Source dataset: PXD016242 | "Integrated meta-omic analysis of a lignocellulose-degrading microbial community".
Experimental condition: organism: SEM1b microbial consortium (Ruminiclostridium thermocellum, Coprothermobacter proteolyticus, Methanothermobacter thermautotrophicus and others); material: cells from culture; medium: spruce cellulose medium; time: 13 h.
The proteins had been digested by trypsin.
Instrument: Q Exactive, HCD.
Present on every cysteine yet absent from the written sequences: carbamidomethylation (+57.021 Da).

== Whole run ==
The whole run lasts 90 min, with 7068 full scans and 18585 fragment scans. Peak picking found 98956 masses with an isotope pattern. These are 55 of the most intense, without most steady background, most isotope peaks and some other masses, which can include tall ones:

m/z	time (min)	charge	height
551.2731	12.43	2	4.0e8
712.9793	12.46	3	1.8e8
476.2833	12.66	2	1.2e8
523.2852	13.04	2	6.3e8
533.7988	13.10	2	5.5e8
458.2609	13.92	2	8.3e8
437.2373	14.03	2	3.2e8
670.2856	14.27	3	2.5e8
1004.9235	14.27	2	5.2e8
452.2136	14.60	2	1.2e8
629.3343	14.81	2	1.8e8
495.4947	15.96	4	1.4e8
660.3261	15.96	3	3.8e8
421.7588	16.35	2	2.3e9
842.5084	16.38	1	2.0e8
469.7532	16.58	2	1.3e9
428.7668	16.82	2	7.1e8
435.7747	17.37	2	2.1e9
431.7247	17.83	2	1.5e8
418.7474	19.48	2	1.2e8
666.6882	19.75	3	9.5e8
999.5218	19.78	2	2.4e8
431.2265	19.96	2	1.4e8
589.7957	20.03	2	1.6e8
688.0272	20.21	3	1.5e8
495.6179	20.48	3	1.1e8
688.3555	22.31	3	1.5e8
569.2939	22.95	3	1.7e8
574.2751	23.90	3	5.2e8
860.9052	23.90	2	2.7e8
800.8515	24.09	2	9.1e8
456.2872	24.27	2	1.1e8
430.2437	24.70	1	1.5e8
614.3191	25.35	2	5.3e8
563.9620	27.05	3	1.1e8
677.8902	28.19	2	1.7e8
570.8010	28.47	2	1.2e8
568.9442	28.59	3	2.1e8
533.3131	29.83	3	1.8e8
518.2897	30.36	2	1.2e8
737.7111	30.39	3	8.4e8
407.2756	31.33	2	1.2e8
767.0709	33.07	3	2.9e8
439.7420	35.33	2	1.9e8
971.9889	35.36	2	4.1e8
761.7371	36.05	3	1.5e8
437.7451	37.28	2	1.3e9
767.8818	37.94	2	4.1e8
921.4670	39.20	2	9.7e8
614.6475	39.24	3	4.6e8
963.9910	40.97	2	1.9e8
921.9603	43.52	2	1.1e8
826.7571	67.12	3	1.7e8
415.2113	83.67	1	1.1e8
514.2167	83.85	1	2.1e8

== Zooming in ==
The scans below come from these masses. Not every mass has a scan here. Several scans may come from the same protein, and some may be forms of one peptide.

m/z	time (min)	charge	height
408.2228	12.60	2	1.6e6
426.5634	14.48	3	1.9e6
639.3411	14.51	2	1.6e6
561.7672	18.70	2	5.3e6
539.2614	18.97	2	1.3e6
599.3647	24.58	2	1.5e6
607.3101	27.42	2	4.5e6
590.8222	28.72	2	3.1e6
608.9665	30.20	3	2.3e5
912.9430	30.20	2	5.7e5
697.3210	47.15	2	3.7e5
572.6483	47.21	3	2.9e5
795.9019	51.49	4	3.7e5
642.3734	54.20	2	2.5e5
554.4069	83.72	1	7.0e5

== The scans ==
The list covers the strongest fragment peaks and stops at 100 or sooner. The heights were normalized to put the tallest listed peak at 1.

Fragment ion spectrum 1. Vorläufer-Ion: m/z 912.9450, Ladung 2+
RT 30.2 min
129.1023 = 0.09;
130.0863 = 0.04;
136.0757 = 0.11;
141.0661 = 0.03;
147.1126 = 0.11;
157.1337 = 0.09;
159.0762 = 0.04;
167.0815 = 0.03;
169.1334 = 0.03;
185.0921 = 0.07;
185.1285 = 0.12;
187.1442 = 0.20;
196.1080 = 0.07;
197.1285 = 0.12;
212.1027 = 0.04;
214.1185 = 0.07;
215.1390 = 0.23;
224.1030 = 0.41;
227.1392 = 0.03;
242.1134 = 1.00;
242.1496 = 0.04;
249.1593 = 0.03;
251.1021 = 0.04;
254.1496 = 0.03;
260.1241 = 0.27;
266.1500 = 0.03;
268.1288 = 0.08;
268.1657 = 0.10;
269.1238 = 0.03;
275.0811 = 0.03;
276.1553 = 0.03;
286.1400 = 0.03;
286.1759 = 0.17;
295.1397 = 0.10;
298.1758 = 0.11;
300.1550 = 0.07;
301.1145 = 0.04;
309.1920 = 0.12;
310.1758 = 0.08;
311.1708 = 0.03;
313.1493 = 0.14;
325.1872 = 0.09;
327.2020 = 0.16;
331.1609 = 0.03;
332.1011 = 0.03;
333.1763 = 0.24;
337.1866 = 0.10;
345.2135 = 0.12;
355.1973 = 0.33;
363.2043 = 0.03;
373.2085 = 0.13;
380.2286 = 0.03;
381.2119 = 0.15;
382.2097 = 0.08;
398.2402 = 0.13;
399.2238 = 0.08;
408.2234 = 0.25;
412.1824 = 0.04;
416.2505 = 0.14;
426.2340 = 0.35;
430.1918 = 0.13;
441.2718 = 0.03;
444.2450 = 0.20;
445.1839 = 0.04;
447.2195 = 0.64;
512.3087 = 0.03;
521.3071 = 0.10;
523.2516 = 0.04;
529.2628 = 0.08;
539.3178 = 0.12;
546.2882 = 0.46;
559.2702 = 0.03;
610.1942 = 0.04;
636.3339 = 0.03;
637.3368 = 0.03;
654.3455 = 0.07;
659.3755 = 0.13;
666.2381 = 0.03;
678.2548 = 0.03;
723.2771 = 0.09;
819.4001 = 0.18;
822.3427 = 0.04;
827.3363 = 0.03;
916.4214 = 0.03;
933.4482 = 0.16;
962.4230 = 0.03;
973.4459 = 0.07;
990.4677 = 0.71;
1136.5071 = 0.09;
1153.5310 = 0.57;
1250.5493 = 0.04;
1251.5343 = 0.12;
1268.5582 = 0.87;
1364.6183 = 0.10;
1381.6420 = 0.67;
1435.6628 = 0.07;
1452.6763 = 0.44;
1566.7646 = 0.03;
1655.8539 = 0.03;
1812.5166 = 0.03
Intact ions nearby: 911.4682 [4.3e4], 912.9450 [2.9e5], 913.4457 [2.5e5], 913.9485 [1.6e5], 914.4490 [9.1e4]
Assigned peaks:
- y1 +K, 147.1126
- y2 +E, 276.1553
- y3 +G, 333.1763
- y4 +N, 447.2195
- y5 +V, 546.2882
- y6 +I, 659.3755
- y7 +C, 819.4001
- y8 +N, 933.4482
- y9 +G, 990.4677
- y10 +Y, 1153.5310
- y11 +D, 1268.5582
- y12 +L, 1381.6420
- y13 +A, 1452.6763
- b2 +GT, 159.0762
- b3 +T, 260.1241
- b4 +L, 373.2085
- b5 +A, 444.2450
- y1-H2O, 129.1023
- y1-NH3, 130.0863
- y4-NH3, 430.1918
- y5-NH3, 529.2628
- y8-NH3, 916.4214
- y9-NH3, 973.4459
- y10-NH3, 1136.5071
- y11-H2O, 1250.5493
- y11-NH3, 1251.5343
- y12-NH3, 1364.6183
- y13-NH3, 1435.6628
- b2-H2O, 141.0661
- b3-H2O, 242.1134
- b4-H2O, 355.1973
- b5-H2O, 426.2340
- b6-H2O, 539.3178
- b7-H2O, 654.3455
- a4, 345.2135
- a5, 416.2505
- int LA-CO, 157.1337
- int LA, 185.1285
- int TL-CO, 187.1442
- int TL-H2O, 197.1285
- int VN, 214.1185
- int TL, 215.1390
- int TLA-H2O, 268.1657
- int NC, 275.0811
- int TLA, 286.1759
- int ALD, 300.1550
- int NGE, 301.1145
- int IVN, 327.2020
- int GNC, 332.1011
- int GNCI, 445.1839
- imm Y, 136.0757
Shortlist:
#1 GTTLALDYGNCIVNGEK (very high, 99%)
Source protein: Uncharacterized protein MTH_765 (MTH_765, O26859, Methanothermobacter thermautotrophicus)

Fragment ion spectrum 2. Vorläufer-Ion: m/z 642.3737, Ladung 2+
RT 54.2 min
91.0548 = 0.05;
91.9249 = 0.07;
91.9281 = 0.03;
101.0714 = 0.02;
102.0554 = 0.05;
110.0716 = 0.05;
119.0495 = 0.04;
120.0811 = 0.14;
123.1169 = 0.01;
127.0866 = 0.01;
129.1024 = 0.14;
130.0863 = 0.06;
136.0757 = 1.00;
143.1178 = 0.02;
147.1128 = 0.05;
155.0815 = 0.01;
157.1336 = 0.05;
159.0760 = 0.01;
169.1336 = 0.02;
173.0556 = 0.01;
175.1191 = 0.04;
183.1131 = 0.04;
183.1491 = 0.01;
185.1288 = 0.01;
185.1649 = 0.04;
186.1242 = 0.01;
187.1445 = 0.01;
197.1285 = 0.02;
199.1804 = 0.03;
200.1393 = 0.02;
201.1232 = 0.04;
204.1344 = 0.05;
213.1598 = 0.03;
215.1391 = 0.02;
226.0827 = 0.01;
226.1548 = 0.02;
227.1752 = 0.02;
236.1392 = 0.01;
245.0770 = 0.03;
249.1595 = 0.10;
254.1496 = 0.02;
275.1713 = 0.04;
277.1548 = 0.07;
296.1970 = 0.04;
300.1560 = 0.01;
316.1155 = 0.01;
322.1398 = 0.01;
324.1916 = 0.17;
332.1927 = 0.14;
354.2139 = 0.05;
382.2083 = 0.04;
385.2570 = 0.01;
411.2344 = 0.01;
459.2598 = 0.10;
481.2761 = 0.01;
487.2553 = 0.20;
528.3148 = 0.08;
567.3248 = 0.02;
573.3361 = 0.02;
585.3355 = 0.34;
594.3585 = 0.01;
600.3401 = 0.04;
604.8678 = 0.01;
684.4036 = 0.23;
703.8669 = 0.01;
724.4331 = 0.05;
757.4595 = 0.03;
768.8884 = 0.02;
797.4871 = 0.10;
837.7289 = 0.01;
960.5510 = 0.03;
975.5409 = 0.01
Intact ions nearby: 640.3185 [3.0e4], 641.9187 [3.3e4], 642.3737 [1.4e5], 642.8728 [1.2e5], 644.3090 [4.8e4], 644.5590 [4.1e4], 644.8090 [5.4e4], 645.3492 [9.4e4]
Assigned peaks:
- y1 +K, 147.1128
- y2 +G, 204.1344
- y3 +A, 275.1713
- y4 +G, 332.1927
- y6 +PV, 528.3148
- y7 +G, 585.3355
- y8 +V, 684.4036
- y9 +L, 797.4871
- y10 +Y, 960.5510
- b3 +[-17.0265]-QVL, 324.1916
- b4 +Y, 487.2553
- b5 +L, 600.3401
- y1-H2O, 129.1024
- y1-NH3, 130.0863
- y2-H2O, 186.1242
- a2, 183.1131
- a3, 296.1970
- a4, 459.2598
- int GP-CO, 127.0866
- int GP, 155.0815
- int PV-CO, 169.1336
- int VL-CO, 185.1649
- int PV, 197.1285
- int VL, 213.1598
- int LY-CO, 249.1595
- int VGP, 254.1496
- int LY, 277.1548
- int PVGAG, 382.2083
- imm Q, 101.0714
- imm Y, 136.0757
Shortlist:
#1 [-17.0265]-QVLYLVGPVGAGK (very high, 99%)
Source protein: Serine protein kinase, PrkA (Cthe_1205, A3DEQ8, Acetivibrio thermocellus)

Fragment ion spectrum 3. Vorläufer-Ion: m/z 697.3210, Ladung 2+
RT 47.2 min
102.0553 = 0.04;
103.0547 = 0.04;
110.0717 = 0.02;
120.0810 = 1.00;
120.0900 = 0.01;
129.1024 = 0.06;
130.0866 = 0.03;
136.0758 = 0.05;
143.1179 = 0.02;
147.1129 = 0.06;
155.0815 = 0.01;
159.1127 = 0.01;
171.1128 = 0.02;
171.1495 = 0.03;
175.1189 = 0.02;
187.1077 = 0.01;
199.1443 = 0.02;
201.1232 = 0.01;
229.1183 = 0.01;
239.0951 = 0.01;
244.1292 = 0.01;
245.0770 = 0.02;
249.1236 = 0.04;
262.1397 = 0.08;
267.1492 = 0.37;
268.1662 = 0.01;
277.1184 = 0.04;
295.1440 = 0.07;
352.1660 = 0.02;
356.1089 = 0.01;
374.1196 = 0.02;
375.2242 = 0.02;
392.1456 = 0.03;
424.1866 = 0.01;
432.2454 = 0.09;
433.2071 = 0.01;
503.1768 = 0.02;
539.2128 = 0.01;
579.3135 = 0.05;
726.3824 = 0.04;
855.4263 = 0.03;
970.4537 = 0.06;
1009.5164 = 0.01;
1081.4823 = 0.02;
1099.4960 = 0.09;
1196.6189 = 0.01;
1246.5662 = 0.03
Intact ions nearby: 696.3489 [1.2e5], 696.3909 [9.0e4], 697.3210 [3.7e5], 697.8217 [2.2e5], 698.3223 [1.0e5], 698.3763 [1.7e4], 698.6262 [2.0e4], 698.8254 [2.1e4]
Assigned peaks:
- y1 +K, 147.1129
- y2 +D, 262.1397
- y3 +I, 375.2242
- y4 +G, 432.2454
- y5 +F, 579.3135
- y6 +F, 726.3824
- y7 +E, 855.4263
- y8 +D, 970.4537
- y9 +E, 1099.4960
- y10 +F, 1246.5662
- b2 +FF, 295.1440
- b3 +E, 424.1866
- b4 +D, 539.2128
- y1-H2O, 129.1024
- y1-NH3, 130.0866
- y2-H2O, 244.1292
- y9-H2O, 1081.4823
- a2, 267.1492
- int GI-CO, 143.1179
- int GI, 171.1128
- int ID-CO, 201.1232
- int ID, 229.1183
- int ED, 245.0770
- int FE-CO, 249.1236
- int FE, 277.1184
- int FFG, 352.1660
- int EDE-H2O, 356.1089
- int EDE, 374.1196
- int FED, 392.1456
- int FGID, 433.2071
- imm E, 102.0553
- imm F, 120.0810
Shortlist:
#1 FFEDEFFGIDK (very high, 99%)
Source protein: Serine protein kinase, PrkA (Cthe_1205, A3DEQ8, Acetivibrio thermocellus)

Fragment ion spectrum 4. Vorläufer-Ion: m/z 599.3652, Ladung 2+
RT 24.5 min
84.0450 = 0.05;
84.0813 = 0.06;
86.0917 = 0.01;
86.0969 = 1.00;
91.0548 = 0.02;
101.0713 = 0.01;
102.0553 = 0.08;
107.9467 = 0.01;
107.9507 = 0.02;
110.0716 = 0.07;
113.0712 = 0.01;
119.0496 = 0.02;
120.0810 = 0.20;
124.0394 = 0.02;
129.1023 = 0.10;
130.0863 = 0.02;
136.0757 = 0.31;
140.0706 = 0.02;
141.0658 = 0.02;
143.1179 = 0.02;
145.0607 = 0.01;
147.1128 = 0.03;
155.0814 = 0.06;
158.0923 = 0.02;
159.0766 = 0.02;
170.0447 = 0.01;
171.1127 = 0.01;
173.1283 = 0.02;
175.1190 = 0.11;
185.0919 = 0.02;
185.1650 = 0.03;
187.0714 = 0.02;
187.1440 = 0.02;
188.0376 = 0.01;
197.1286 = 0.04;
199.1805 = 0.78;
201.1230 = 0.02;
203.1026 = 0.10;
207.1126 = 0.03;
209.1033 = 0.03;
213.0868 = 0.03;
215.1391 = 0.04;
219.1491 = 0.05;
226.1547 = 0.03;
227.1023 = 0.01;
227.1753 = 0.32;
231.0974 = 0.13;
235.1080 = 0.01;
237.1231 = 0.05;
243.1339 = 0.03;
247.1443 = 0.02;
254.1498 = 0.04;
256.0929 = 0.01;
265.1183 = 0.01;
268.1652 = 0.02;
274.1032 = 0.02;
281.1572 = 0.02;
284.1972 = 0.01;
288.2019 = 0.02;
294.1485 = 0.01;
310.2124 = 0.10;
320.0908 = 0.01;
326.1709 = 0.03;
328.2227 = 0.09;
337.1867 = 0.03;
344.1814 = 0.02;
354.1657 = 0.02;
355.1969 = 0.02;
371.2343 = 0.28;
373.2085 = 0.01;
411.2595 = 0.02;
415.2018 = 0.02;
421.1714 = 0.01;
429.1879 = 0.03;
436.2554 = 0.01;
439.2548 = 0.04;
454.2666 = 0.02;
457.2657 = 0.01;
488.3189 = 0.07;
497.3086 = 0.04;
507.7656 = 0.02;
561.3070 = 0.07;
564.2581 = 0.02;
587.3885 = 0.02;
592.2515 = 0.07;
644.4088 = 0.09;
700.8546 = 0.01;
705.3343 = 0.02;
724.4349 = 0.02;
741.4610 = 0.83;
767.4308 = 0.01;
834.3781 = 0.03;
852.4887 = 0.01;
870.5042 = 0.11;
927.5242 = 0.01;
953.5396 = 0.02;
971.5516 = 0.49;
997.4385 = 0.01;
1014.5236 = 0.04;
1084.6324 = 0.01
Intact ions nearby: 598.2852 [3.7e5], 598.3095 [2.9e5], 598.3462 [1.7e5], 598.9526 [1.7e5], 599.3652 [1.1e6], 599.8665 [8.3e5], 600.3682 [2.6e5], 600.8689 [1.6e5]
Assigned peaks:
- y1 +R, 175.1190
- y2 +I, 288.2019
- y4 +TV, 488.3189
- y5 +V, 587.3885
- y6 +G, 644.4088
- y7 +P, 741.4610
- y7++, 371.2343
- y8 +E, 870.5042
- y9 +T, 971.5516
- y10 +I, 1084.6324
- b2 +LI, 227.1753
- b3 +T, 328.2227
- b4 +E, 457.2657
- y1-NH3, 158.0923
- y7-NH3, 724.4349
- y8-H2O, 852.4887
- y9-H2O, 953.5396
- b3-H2O, 310.2124
- b4-H2O, 439.2548
- a2, 199.1805
- int PG, 155.0814
- int VT-CO, 173.1283
- int IT-CO, 187.1440
- int IT-H2O, 197.1286
- int VT, 201.1230
- int TE-CO, 203.1026
- int TE-H2O, 213.0868
- int IT, 215.1391
- int EP, 227.1023
- int TE, 231.0974
- int PGV, 254.1498
- int ITE-H2O, 326.1709
- int ITE, 344.1814
- int PGVT, 355.1969
- int PGVTV, 454.2666
- imm E-H2O, 84.0450
- imm L/I, 86.0969
- imm E, 102.0553
Shortlist:
#1 LITEPGVTVIR (very high, 99%)
Source protein: Serine protein kinase, PrkA (Cthe_1205, A3DEQ8, Acetivibrio thermocellus)

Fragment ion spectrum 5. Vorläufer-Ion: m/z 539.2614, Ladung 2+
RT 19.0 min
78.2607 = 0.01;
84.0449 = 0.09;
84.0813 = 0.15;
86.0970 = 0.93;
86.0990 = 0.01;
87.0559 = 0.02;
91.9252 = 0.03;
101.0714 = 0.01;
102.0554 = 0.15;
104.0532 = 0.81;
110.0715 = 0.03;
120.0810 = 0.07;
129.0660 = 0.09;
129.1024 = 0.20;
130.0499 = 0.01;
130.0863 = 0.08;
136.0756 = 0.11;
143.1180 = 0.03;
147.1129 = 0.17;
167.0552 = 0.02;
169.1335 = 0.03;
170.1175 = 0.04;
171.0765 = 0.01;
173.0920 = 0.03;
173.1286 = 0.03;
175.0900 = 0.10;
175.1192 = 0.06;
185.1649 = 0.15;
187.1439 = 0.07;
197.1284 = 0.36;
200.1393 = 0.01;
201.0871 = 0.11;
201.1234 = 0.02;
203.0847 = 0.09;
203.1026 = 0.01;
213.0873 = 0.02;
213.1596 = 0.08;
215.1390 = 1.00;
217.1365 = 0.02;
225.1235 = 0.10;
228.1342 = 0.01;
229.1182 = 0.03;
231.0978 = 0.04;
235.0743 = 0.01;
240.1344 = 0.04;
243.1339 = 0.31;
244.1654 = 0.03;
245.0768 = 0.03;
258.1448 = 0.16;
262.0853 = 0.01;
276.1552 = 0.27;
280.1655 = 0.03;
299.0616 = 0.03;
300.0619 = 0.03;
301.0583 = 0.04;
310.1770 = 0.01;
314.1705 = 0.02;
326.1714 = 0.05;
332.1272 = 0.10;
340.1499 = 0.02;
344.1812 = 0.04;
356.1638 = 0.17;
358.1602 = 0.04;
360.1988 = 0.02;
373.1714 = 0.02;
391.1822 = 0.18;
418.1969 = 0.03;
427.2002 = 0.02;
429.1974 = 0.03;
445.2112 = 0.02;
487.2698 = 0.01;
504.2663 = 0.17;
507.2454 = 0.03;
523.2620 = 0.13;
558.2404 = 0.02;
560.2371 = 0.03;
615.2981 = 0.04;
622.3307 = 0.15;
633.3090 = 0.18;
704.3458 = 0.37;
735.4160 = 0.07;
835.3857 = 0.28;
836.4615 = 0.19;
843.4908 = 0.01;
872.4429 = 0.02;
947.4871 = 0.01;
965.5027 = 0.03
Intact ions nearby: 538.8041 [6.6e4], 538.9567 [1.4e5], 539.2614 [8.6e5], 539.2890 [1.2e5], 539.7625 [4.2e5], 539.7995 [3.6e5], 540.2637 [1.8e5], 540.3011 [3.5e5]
Assigned peaks:
- y1 +K, 147.1129
- y2 +E, 276.1552
- y3 +D, 391.1822
- y4 +L, 504.2663
- y5 +E, 633.3090
- y6 +A, 704.3458
- y7 +M, 835.3857
- y7++, 418.1969
- b2 +EI, 243.1339
- b4 +MA, 445.2112
- y1-H2O, 129.1024
- y1-NH3, 130.0863
- y2-H2O, 258.1448
- y3-H2O, 373.1714
- y5-H2O, 615.2981
- b2-H2O, 225.1235
- b3-H2O, 356.1638
- b4-H2O, 427.2002
- a1, 102.0554
- a2, 215.1390
- int AE-CO, 173.0920
- int MA-CO, 175.0900
- int AE, 201.0871
- int LD-CO, 201.1234
- int MA, 203.0847
- int LD, 229.1182
- int DE, 245.0768
- int AEL, 314.1705
- int MAE, 332.1272
- int ELD-H2O, 340.1499
- int ELD, 358.1602
- int AELD, 429.1974
- imm E-H2O, 84.0449
- imm K-NH3, 84.0813
- imm L/I, 86.0970
- imm M, 104.0532
Shortlist:
#1 EIMAELDEK (very high, 99%)
Source protein: Uncharacterized protein MTH_765 (MTH_765, O26859, Methanothermobacter thermautotrophicus)
Likely interfering peptide: LETLVYNAR (2+), giving y1 175.1192, b3 344.1812, y3 360.1988, y4 523.2620, y5 622.3307, y6 735.4160, y7 836.4615, y8 965.5027

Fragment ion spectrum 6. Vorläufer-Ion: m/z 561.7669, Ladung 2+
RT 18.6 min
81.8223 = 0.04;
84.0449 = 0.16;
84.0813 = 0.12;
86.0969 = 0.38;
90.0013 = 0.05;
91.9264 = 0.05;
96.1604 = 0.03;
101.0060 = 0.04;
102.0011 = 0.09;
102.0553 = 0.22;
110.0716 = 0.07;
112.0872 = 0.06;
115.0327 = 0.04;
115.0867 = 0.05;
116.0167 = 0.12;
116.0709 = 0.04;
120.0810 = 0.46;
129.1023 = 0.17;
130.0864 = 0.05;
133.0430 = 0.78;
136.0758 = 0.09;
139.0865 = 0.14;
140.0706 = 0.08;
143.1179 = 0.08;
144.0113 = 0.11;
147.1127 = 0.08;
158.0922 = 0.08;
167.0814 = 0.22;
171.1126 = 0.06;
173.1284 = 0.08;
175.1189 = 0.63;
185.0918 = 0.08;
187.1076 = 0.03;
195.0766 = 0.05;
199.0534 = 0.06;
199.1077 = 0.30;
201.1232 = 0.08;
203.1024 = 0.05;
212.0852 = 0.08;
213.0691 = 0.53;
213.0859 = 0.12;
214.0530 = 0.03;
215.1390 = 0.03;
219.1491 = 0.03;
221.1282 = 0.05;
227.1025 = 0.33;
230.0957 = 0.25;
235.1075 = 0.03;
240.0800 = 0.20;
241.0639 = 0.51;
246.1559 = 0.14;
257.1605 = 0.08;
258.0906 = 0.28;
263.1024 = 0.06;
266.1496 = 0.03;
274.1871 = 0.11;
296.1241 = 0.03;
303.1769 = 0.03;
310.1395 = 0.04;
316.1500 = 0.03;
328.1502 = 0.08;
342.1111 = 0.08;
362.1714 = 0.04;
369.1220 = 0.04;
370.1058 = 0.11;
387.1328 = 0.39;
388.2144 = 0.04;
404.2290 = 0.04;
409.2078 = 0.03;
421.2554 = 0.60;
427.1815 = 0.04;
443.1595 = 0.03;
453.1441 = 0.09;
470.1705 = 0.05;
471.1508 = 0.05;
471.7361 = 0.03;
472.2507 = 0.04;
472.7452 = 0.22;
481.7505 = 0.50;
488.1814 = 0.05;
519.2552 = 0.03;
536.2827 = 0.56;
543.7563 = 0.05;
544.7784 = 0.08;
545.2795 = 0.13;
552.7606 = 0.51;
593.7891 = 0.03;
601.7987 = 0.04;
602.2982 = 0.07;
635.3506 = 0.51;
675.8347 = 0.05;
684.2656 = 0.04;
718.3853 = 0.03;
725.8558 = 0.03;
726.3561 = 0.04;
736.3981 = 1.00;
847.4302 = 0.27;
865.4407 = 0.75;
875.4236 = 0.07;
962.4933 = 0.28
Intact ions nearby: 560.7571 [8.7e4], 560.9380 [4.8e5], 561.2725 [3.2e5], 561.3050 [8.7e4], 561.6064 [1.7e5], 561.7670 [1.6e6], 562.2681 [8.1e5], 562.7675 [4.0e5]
Assigned peaks:
- y1 +R, 175.1189
- y6, 736.3981
- y7 +E, 865.4407
- y8 +P, 962.4933
- y8++, 481.7505
- b2 +CP, 258.0906
- b3 +E, 387.1328
- y1-NH3, 158.0922
- y6-H2O, 718.3853
- y7-H2O, 847.4302
- y8-H2O++, 472.7452
- b2-H2O, 240.0800
- b3-H2O, 369.1220
- a1, 133.0430
- a2, 230.0957
- precursor-H2O++, 552.7606
- int PE-CO, 199.1077
- int LT, 215.1390
- int PE, 227.1025
- imm E-H2O, 84.0449
- imm L/I, 86.0969
- imm E, 102.0553
- imm R-NH3, 112.0872
- imm F, 120.0810
Shortlist:
#1 CPEELTAFR (low, 45%)
Source protein: PTS system transcriptional activator (TEPIRE1_0671, F4LVV6, Tepidanaerobacter acetatoxydans), if the peptide is right

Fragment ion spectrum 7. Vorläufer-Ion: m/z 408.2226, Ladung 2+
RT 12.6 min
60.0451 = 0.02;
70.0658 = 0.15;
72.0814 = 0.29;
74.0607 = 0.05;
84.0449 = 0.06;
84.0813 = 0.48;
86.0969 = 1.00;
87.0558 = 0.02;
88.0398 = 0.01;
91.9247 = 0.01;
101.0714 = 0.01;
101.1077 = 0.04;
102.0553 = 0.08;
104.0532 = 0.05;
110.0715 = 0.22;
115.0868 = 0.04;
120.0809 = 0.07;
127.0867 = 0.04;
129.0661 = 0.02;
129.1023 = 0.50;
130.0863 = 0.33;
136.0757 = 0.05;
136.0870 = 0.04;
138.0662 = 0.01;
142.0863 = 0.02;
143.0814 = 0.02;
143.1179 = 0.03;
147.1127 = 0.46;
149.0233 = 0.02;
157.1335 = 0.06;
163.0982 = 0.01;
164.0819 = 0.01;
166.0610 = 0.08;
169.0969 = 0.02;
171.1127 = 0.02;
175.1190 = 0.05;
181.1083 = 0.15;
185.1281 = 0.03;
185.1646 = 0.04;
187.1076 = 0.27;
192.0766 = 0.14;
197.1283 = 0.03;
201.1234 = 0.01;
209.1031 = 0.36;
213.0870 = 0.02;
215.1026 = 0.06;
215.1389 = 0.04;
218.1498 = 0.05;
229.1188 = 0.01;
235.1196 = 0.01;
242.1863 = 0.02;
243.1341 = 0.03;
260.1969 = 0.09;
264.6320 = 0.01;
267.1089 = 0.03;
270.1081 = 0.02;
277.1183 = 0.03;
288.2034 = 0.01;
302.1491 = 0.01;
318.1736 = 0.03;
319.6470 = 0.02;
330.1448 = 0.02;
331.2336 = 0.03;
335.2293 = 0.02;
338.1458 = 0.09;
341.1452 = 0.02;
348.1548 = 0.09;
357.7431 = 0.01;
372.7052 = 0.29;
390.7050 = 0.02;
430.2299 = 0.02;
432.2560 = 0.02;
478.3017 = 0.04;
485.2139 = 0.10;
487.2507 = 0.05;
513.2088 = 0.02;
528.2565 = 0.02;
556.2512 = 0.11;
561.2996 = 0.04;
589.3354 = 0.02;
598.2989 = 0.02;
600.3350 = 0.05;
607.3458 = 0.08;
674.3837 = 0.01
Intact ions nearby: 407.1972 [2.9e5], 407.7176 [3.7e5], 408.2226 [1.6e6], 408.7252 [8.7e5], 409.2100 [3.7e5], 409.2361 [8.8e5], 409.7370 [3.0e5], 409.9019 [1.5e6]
Assigned peaks:
- y1 +K, 147.1127
- y2 +A, 218.1498
- y3 +L, 331.2336
- b2 +HE, 267.1089
- b4 +FA, 485.2139
- b5 +L, 598.2989
- y1-H2O, 129.1023
- y1-NH3, 130.0863
- y2-NH3, 201.1234
- int EFA-H2O, 330.1448
- int EFA, 348.1548
- imm E-H2O, 84.0449
- imm K-NH3, 84.0813
- imm L/I, 86.0969
- imm K, 101.1077
- imm E, 102.0553
- imm H, 110.0715
- imm F, 120.0809
Shortlist:
#1 HEFALAK (very low, 30%)
#2 DVIGPDAK picked at isotope +1 (very low, 30%)
Source protein: Protein GrpE (grpE, B5Y9H0, Coprothermobacter proteolyticus), if the peptide is right

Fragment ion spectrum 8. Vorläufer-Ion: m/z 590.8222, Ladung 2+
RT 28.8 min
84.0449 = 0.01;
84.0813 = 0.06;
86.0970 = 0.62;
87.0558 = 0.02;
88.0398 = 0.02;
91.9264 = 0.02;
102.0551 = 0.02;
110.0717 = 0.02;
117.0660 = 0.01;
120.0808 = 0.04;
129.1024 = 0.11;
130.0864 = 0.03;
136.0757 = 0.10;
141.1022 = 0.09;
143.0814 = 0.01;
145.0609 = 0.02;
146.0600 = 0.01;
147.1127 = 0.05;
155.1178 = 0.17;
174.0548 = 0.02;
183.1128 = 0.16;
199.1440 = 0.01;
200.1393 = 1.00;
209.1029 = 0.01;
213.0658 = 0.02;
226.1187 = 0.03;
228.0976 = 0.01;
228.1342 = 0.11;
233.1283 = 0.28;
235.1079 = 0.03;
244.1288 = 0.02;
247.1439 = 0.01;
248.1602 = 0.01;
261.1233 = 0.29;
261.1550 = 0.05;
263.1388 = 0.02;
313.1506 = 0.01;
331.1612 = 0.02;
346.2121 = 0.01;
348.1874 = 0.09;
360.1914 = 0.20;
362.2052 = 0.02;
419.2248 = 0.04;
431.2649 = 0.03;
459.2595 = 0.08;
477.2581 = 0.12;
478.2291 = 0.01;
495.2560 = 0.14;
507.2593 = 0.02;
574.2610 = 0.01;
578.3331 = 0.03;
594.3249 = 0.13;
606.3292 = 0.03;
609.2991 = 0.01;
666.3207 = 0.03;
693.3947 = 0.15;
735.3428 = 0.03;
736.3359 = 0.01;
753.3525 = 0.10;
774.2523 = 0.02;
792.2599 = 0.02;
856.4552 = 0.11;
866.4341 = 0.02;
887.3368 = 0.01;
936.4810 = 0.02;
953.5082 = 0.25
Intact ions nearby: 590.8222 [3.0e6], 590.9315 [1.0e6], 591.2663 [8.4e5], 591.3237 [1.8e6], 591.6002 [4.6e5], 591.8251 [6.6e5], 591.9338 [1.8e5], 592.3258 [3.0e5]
Assigned peaks:
- y1 +K, 147.1127
- y2 +N, 261.1550
- y3 +S, 348.1874
- y4 +F, 495.2560
- y5 +V, 594.3249
- y6 +V, 693.3947
- y7 +Y, 856.4552
- y8 +P, 953.5082
- y8++, 477.2581
- b2 +NI, 228.1342
- y1-H2O, 129.1024
- y1-NH3, 130.0864
- y2-NH3, 244.1288
- y3-NH3, 331.1612
- y4-NH3, 478.2291
- y8-NH3, 936.4810
- a1, 87.0558
- a2, 200.1393
- int VV, 199.1440
- int PY-CO, 233.1283
- int FS, 235.1079
- int VF, 247.1439
- int PY, 261.1233
- int YV, 263.1388
- int VVF, 346.2121
- int PYV, 360.1914
- int YVV, 362.2052
- int PYVV, 459.2595
- int PYVVF, 606.3292
- imm K-NH3, 84.0813
- imm L/I, 86.0970
- imm F, 120.0808
- imm Y, 136.0757
Shortlist:
#1 NIPYVVFSNK (very high, 99%)
Source protein: Uncharacterized protein MTH_765 (MTH_765, O26859, Methanothermobacter thermautotrophicus)

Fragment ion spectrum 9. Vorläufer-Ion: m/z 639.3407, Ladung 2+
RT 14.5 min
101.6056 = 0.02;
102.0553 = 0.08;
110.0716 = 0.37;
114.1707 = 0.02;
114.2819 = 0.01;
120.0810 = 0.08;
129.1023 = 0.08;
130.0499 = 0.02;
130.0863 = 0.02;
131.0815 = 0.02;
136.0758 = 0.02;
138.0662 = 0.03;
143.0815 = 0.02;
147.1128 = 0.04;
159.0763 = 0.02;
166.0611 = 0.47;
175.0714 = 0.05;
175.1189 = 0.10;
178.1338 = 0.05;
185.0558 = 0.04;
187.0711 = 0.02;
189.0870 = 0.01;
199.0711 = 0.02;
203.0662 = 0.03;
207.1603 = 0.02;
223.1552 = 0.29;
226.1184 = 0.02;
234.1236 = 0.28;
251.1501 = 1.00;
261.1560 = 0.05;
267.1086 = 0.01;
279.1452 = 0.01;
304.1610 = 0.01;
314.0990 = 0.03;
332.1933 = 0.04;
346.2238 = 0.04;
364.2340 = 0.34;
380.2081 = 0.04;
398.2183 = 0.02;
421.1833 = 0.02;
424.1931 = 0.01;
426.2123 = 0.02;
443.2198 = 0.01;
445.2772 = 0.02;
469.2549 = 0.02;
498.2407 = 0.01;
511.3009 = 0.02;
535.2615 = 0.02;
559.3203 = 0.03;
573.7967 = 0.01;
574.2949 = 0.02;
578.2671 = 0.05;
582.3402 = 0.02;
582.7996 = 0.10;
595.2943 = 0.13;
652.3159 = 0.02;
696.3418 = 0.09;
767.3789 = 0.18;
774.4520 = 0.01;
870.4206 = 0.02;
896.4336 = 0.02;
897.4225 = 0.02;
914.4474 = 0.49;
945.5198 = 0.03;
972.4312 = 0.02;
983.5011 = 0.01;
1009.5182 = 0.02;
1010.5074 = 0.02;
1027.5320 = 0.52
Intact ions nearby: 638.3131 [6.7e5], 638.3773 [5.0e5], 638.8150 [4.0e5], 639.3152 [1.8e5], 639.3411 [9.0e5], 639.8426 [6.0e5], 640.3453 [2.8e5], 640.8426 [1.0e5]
Assigned peaks:
- y1 +R, 175.1189
- y2 +E, 304.1610
- y4 +GH, 498.2407
- y5 +P, 595.2943
- y6 +T, 696.3418
- y7 +A, 767.3789
- y8 +F, 914.4474
- y9 +L, 1027.5320
- y10++ +H, 582.7996
- b2 +IH, 251.1501
- b3 +L, 364.2340
- b4 +F, 511.3009
- b5 +A, 582.3402
- y3-NH3, 424.1931
- y5-NH3, 578.2671
- y8-H2O, 896.4336
- y8-NH3, 897.4225
- y9-H2O, 1009.5182
- y9-NH3, 1010.5074
- y10-H2O++, 573.7967
- b3-H2O, 346.2238
- a2, 223.1552
- int HE, 267.1086
- int HLF, 398.2183
- int PGHE, 421.1833
- int HLFA, 469.2549
- imm E, 102.0553
- imm H, 110.0716
- imm F, 120.0810
- y10-H2O++ isotope, 574.2949
Shortlist:
#1 IHLFATPGHER (very high, 99%)
Source protein: Uncharacterized protein MTH_765 (MTH_765, O26859, Methanothermobacter thermautotrophicus)

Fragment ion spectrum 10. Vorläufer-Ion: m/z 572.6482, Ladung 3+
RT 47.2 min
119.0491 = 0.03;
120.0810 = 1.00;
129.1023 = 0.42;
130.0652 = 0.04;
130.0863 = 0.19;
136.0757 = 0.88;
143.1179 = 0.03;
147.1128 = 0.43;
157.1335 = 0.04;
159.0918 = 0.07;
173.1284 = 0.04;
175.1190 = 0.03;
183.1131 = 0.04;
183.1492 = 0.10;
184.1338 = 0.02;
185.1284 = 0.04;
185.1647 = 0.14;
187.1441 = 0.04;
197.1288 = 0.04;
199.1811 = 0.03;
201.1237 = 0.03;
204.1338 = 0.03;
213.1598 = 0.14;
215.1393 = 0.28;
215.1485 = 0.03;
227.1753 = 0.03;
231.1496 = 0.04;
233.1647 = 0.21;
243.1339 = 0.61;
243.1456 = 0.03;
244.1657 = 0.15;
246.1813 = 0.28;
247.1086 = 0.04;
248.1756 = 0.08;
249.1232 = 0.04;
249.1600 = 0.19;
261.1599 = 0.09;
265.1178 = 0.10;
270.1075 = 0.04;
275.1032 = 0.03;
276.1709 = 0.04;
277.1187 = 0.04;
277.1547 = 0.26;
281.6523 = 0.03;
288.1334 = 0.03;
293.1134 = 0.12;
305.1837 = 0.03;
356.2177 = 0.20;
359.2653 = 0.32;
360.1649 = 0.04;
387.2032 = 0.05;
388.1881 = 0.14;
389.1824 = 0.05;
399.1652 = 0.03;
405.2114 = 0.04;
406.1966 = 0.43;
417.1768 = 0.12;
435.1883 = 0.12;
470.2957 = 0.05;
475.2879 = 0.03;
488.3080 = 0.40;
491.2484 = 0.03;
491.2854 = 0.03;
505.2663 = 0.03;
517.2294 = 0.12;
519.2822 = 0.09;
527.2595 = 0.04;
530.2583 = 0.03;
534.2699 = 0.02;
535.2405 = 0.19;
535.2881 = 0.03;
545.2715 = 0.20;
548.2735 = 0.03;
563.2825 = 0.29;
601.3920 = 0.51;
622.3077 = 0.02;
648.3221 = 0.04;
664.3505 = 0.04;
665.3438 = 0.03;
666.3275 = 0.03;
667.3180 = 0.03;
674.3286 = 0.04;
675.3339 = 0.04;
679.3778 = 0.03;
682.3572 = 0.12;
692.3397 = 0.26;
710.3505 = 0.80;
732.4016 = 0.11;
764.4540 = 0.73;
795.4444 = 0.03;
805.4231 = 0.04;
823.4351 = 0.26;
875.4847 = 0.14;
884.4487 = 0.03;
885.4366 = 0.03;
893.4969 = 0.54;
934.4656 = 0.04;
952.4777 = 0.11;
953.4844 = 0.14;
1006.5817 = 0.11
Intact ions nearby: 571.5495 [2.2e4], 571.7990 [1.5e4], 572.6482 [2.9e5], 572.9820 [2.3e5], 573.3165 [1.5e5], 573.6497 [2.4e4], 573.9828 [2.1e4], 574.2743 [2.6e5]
Assigned peaks:
- y1 +K, 147.1128
- y2 +V, 246.1813
- y3 +I, 359.2653
- y4 +E, 488.3080
- y5 +L, 601.3920
- y6 +Y, 764.4540
- y7 +E, 893.4969
- y8 +L, 1006.5817
- b2 +KF, 276.1709
- b3 +E, 405.2114
- b5 +GT, 563.2825
- b6 +F, 710.3505
- b7 +L, 823.4351
- b8 +E, 952.4777
- y1-H2O, 129.1023
- y1-NH3, 130.0863
- y4-H2O, 470.2957
- y7-H2O, 875.4847
- b3-H2O, 387.2032
- b3-NH3, 388.1881
- b5-H2O, 545.2715
- b6-H2O, 692.3397
- b7-H2O, 805.4231
- b8-H2O, 934.4656
- a2, 248.1756
- a5, 535.2881
- a6, 682.3572
- a7, 795.4444
- int IV-CO, 185.1647
- int IV, 213.1598
- int LE-CO, 215.1393
- int FL-CO, 233.1647
- int LE, 243.1339
- int TF, 249.1232
- int YL-CO, 249.1600
- int FL, 261.1599
- int EY-CO, 265.1178
- int EY-H2O, 275.1032
- int FE, 277.1187
- int YL, 277.1547
- int EY, 293.1134
- int LEI, 356.2177
- int LEY, 406.1966
- int FEGT, 435.1883
- int TFLE, 491.2484
- int LEYL, 519.2822
- int EYLE, 535.2405
- imm F, 120.0810
- imm Y, 136.0757
Shortlist:
#1 KFEGTFLEYLEIVK (very high, 99%)
Source protein: Serine protein kinase, PrkA (Cthe_1205, A3DEQ8, Acetivibrio thermocellus)

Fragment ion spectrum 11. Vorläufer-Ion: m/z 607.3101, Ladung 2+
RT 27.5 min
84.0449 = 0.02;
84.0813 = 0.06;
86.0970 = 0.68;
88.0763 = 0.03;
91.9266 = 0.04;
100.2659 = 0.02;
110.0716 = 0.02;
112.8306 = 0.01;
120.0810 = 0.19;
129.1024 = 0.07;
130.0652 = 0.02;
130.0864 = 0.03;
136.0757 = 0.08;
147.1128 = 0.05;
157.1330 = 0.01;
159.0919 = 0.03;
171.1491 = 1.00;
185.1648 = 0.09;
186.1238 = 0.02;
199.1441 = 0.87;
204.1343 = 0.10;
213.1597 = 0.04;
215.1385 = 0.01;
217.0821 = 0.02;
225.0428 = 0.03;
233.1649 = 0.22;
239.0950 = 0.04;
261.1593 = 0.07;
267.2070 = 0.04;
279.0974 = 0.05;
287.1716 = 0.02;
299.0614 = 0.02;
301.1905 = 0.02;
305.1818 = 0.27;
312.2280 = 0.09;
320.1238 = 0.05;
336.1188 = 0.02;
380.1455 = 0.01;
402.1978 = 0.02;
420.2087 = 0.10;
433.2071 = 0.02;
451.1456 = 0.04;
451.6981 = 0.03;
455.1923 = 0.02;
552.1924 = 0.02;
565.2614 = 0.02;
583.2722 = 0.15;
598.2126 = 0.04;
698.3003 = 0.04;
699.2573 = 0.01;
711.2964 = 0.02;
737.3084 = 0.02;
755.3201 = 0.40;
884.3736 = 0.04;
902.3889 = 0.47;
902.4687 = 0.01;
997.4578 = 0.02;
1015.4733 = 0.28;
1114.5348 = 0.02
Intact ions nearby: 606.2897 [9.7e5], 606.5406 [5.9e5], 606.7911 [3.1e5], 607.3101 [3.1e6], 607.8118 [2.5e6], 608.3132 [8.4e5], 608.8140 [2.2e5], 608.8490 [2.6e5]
Assigned peaks:
- y1 +K, 147.1128
- y2 +G, 204.1343
- y3 +T, 305.1818
- y4 +D, 420.2087
- y5 +Y, 583.2722
- y6 +D, 698.3003
- y7 +G, 755.3201
- y8 +F, 902.3889
- y8++, 451.6981
- y9 +I, 1015.4733
- y10 +V, 1114.5348
- b2 +VV, 199.1441
- b3 +I, 312.2280
- y1-H2O, 129.1024
- y1-NH3, 130.0864
- y2-H2O, 186.1238
- y3-H2O, 287.1716
- y4-H2O, 402.1978
- y5-H2O, 565.2614
- y7-H2O, 737.3084
- y8-H2O, 884.3736
- y9-H2O, 997.4578
- a2, 171.1491
- int VI-CO, 185.1648
- int VI, 213.1597
- int DT, 217.0821
- int IF-CO, 233.1649
- int IF, 261.1593
- int DY, 279.0974
- int FGD, 320.1238
- int GDY, 336.1188
- int YDT, 380.1455
- int IFGD, 433.2071
- int GDYD, 451.1456
- imm K-NH3, 84.0813
- imm L/I, 86.0970
- imm F, 120.0810
- imm Y, 136.0757
Shortlist:
#1 VVIFGDYDTGK (very high, 99%)
Source protein: Uncharacterized protein MTH_765 (MTH_765, O26859, Methanothermobacter thermautotrophicus)

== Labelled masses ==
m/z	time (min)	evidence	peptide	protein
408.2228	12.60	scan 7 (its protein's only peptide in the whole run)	HEFALAK (only a guess)	grpE, if the peptide is right (rests on one peptide)
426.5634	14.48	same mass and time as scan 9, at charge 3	IHLFATPGHER	MTH_765
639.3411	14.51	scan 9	IHLFATPGHER	MTH_765
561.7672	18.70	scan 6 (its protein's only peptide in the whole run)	CPEELTAFR (only a guess)	PTS system transcriptional activator (F4LVV6), if the peptide is right (rests on one peptide)
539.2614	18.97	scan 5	EIMAELDEK	MTH_765
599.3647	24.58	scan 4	LITEPGVTVIR	Serine protein kinase, PrkA (A3DEQ8)
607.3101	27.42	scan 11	VVIFGDYDTGK	MTH_765
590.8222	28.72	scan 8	NIPYVVFSNK	MTH_765
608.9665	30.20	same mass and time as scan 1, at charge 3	GTTLALDYGNCIVNGEK	MTH_765
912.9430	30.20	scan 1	GTTLALDYGNCIVNGEK	MTH_765
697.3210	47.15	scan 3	FFEDEFFGIDK	Serine protein kinase, PrkA (A3DEQ8)
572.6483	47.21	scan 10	KFEGTFLEYLEIVK	Serine protein kinase, PrkA (A3DEQ8)
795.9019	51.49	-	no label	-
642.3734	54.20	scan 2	[-17.0265]-QVLYLVGPVGAGK	Serine protein kinase, PrkA (A3DEQ8)
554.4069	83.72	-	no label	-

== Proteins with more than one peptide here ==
- Scans 1, 5, 8, 9 and 11: 5 peptides of Uncharacterized protein MTH_765 (MTH_765, O26859, Methanothermobacter thermautotrophicus). These scans cover residues 9-19, 37-64 and 95-113 of its 152 residues.
- Scans 2, 3, 4 and 10: 4 peptides of Serine protein kinase, PrkA (Cthe_1205, A3DEQ8, Acetivibrio thermocellus). These scans cover residues 21-34, 50-60, 81-91 and 112-124 of its 642 residues.